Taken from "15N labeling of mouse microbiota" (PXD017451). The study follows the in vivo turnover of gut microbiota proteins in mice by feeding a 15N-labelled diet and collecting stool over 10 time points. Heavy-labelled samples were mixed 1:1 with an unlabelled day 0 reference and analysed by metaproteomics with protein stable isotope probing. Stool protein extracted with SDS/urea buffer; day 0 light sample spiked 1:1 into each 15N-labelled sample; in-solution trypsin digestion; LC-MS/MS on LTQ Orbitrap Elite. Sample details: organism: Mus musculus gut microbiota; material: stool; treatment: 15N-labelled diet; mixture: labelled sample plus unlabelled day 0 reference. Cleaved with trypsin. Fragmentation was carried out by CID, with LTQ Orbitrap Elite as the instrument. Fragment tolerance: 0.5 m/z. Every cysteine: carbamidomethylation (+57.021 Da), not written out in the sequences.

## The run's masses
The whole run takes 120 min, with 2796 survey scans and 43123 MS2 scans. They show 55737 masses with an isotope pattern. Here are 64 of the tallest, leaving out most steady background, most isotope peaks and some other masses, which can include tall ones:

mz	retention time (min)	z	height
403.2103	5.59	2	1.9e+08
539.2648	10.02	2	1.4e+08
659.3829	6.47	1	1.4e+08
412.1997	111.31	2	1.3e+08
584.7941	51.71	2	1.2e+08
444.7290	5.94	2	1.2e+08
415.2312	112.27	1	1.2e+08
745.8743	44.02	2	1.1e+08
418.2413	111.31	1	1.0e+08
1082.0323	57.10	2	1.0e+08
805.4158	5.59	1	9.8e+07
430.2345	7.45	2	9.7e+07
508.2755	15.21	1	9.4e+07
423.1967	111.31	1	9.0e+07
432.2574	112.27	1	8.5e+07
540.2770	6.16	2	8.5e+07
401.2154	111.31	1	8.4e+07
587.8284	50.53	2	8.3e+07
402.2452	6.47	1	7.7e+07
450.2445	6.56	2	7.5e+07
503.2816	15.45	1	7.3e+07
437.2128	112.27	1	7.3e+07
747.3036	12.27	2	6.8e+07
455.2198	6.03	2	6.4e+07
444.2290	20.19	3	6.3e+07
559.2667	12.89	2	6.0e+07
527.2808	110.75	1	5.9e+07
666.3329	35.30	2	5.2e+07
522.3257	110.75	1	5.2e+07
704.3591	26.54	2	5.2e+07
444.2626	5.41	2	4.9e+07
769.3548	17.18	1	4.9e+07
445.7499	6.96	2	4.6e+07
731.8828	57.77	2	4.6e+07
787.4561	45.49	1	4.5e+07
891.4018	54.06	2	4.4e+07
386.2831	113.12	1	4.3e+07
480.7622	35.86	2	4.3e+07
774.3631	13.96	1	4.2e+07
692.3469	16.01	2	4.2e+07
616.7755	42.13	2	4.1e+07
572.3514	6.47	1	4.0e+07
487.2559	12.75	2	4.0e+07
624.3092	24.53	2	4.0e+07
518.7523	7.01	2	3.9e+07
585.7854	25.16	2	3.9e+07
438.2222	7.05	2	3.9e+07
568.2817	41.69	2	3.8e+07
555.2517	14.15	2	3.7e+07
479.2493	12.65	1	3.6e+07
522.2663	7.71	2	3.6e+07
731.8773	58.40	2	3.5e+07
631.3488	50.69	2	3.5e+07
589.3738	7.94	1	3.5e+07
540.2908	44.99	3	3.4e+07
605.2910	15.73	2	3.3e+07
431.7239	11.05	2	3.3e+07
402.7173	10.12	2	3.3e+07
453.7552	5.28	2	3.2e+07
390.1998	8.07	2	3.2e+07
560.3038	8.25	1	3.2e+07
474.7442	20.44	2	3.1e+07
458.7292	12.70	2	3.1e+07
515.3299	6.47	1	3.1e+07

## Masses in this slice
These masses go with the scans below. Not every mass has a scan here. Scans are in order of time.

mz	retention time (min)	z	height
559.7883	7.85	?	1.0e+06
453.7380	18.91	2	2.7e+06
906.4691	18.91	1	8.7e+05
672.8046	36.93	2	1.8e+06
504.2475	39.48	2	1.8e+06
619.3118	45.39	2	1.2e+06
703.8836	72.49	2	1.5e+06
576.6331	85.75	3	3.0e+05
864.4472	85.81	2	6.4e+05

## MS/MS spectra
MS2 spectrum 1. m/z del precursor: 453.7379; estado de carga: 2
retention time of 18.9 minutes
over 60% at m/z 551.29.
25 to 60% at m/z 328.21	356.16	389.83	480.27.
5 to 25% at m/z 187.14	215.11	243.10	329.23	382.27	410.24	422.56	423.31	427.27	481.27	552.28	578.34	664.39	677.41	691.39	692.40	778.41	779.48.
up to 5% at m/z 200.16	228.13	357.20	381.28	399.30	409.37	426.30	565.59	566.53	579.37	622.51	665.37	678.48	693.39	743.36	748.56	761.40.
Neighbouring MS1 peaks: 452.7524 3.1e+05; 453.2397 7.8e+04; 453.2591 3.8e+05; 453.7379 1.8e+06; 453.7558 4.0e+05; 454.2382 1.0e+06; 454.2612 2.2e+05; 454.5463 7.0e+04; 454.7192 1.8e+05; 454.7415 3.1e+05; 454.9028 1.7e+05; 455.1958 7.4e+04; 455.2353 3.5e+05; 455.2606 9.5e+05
Assignments:
480.27	y_4+
551.29	y_5+ +A
664.39	y_6+ +I
778.41	y_7+ +N
389.83	y_7++
243.10	b_3+ +GAN
356.16	b_4+ +I
427.27	b_5+ +A
761.40	y_7-NH3+
409.37	b_5-H2O+
410.24	b_5-NH3+
743.36	b_8-NH3+
215.11	a_3+
328.21	a_4+
399.30	a_5+
357.20	b_4+ M+1
481.27	y_4+ M+1
552.28	y_5+ M+1
665.37	y_6+ M+1
779.48	y_7+ M+1
Call: GANIAGFEK, near certain

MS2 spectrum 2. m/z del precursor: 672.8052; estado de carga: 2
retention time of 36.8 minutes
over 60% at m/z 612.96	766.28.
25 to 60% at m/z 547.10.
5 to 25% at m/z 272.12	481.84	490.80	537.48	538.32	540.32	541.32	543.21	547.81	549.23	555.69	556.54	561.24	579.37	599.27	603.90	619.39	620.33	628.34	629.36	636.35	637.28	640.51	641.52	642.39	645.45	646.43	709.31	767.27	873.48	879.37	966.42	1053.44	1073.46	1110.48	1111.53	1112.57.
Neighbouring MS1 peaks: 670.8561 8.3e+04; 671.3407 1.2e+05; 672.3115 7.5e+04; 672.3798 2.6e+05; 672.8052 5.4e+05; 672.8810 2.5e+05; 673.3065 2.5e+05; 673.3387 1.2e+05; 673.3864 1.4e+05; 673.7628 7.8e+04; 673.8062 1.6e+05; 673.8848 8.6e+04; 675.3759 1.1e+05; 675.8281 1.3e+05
Assignments:
272.12	y_2+ +PR
549.23	y_4+ +NY
709.31	y_5+ +C
766.28	y_6+ +G
879.37	y_7+ +L
966.42	y_8+ +S
1053.44	y_9+ +S
1110.48	y_10+ +G
555.69	y_10++
579.37	b_6+
636.35	b_7+ +G
1073.46	b_10+ +CNY
561.24	b_6-H2O+
619.39	b_7-NH3+
767.27	y_6+ M+1
Call: SFGSSLGCNYPR, near certain

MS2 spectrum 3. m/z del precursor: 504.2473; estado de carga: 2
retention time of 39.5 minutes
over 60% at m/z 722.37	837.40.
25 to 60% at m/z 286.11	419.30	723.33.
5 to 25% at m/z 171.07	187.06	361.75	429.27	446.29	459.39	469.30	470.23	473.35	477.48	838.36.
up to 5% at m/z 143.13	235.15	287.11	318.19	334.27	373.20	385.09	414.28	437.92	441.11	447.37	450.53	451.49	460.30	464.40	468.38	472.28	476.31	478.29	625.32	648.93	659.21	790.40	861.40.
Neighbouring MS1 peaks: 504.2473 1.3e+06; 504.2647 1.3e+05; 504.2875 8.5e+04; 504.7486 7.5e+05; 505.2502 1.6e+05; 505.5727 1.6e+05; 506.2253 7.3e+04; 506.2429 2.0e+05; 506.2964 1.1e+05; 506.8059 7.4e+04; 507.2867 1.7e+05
Assignments:
625.32	y_5+
722.37	y_6+ +P
361.75	y_6++
837.40	y_7+ +D
419.30	y_7++
171.07	b_2+ +GL
286.11	b_3+ +D
659.21	b_6+ +PEF
790.40	b_7+ +M
861.40	b_8+ +A
143.13	a_2+
723.33	y_6+ M+1
838.36	y_7+ M+1
Call: GLDPEFMAK, near certain

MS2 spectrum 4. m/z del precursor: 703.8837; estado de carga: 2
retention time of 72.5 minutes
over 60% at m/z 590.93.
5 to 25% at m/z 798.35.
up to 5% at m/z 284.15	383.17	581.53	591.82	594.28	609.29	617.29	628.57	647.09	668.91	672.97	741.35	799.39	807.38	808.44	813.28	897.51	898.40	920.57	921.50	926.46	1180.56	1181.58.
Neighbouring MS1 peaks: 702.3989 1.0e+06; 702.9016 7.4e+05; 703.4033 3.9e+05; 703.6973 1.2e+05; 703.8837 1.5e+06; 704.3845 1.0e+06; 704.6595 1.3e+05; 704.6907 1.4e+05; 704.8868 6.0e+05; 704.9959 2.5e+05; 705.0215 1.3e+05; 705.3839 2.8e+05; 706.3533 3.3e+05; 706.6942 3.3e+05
Assignments:
594.28	y_5+
798.35	y_7+ +GF
897.51	y_8+ +V
1180.56	y_10+ +PW
590.93	y_10++
609.29	b_5+
799.39	y_7+ M+1
898.40	y_8+ M+1
1181.58	y_10+ M+1
Call: LIPWVGFGYAQR, near certain

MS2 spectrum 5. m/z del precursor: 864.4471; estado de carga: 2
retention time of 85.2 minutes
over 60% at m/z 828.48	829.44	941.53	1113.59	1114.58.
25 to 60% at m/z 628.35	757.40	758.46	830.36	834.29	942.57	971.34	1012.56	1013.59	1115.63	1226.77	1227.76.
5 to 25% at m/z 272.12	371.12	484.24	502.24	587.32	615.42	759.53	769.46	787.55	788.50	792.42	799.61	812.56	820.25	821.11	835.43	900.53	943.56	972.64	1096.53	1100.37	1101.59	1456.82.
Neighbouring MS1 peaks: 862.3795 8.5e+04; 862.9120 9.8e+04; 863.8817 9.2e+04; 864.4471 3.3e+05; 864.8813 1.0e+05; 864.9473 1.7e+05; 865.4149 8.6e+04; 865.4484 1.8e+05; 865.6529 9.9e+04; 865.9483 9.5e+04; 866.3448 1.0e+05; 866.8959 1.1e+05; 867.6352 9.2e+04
Assignments:
272.12	y_2+ +PR
628.35	y_5+ +LNE
757.40	y_6+ +E
828.48	y_7+ +A
941.53	y_8+ +L
1012.56	y_9+ +A
1113.59	y_10+ +T
1226.77	y_11+ +I
502.24	b_4+
615.42	b_5+ +I
787.55	b_7+ +TA
900.53	b_8+ +L
1456.82	b_13+
1096.53	y_10-NH3+
371.12	b_3-H2O+
484.24	b_4-H2O+
769.46	b_7-H2O+
587.32	a_5+
758.46	y_6+ M+1
829.44	y_7+ M+1
942.57	y_8+ M+1
Call: MPCLITALAELNEPR, near certain

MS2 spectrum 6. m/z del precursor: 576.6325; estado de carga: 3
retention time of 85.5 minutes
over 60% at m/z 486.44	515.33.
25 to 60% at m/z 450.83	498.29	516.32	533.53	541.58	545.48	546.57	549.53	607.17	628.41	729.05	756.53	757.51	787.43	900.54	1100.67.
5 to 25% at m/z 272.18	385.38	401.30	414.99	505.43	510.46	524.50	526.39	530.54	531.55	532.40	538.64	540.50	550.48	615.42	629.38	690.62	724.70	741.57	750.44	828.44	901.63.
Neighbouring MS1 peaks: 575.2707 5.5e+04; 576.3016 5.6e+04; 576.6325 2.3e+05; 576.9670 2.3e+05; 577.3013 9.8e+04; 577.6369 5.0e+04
Same neutral mass as scan 5, at another charge and at about the same time. The peaks in common include scan 5's b_5+, b_7+, b_8+, y_2+, y_5+, y_6+ and y_7+.
Assignments:
272.18	y_2+ +PR
401.30	y_3+ +E
515.33	y_4+ +N
628.41	y_5+ +L
757.51	y_6+ +E
828.44	y_7+ +A
414.99	y_7++
750.44	y_13++
615.42	b_5+
787.43	b_7+ +TA
900.54	b_8+ +L
450.83	b_8++
486.44	b_9++ +A
1100.67	b_10+ +E
607.17	b_11++ +L
729.05	b_13++ +NE
741.57	y_13-H2O++
385.38	b_7-H2O++
516.32	y_4+ M+1
629.38	y_5+ M+1
901.63	b_8+ M+1
Call: MPCLITALAELNEPR, near certain

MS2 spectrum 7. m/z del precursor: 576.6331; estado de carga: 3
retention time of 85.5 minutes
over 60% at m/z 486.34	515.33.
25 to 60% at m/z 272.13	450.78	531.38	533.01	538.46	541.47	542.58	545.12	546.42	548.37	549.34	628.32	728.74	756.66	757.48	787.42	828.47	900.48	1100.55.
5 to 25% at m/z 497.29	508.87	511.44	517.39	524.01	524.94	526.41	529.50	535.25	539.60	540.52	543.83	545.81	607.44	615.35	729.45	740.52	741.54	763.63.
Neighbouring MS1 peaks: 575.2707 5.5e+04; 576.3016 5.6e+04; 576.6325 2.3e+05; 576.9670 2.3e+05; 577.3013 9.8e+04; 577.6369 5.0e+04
The same precursor as scan 6 and at about the same time. Recurring here: scan 6's b_10+, b_11++, b_13++, y_2+, y_4+, y_5+, y_6+ and y_7+.
Assignments:
272.13	y_2+ +PR
515.33	y_4+ +NE
628.32	y_5+ +L
757.48	y_6+ +E
828.47	y_7+ +A
615.35	b_5+
787.42	b_7+ +TA
900.48	b_8+ +L
450.78	b_8++
486.34	b_9++ +A
1100.55	b_10+ +E
607.44	b_11++ +L
728.74	b_13++ +NE
497.29	y_4-H2O+
Call: MPCLITALAELNEPR, near certain

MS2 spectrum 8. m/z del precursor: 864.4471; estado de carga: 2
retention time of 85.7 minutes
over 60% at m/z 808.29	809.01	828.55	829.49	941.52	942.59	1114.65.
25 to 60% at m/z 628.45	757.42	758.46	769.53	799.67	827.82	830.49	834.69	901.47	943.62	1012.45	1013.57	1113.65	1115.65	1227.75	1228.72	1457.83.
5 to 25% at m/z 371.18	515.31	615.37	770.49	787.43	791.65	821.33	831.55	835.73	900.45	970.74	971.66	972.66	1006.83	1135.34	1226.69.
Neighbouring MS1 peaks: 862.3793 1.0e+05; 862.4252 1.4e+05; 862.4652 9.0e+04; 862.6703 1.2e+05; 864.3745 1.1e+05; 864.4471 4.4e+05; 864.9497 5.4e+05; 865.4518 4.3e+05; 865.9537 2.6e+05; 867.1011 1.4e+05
The same precursor as scan 5. The peaks in common include scan 5's b_8+, y_5+, y_6+, y_7+, y_8+, y_9+, y_10+ and y_11+.
Assignments:
515.31	y_4+
628.45	y_5+ +L
757.42	y_6+ +E
828.55	y_7+ +A
941.52	y_8+ +L
1012.45	y_9+ +A
1113.65	y_10+ +T
1226.69	y_11+ +I
615.37	b_5+
787.43	b_7+ +TA
900.45	b_8+ +L
371.18	b_3-H2O+
769.53	b_7-H2O+
Call: MPCLITALAELNEPR, near certain

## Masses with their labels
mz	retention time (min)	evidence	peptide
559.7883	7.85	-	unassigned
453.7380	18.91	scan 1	GANIAGFEK
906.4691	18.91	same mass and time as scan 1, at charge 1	GANIAGFEK
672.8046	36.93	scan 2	SFGSSLGCNYPR
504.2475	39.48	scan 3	GLDPEFMAK
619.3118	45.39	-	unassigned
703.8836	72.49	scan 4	LIPWVGFGYAQR
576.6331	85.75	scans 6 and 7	MPCLITALAELNEPR
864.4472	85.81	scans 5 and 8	MPCLITALAELNEPR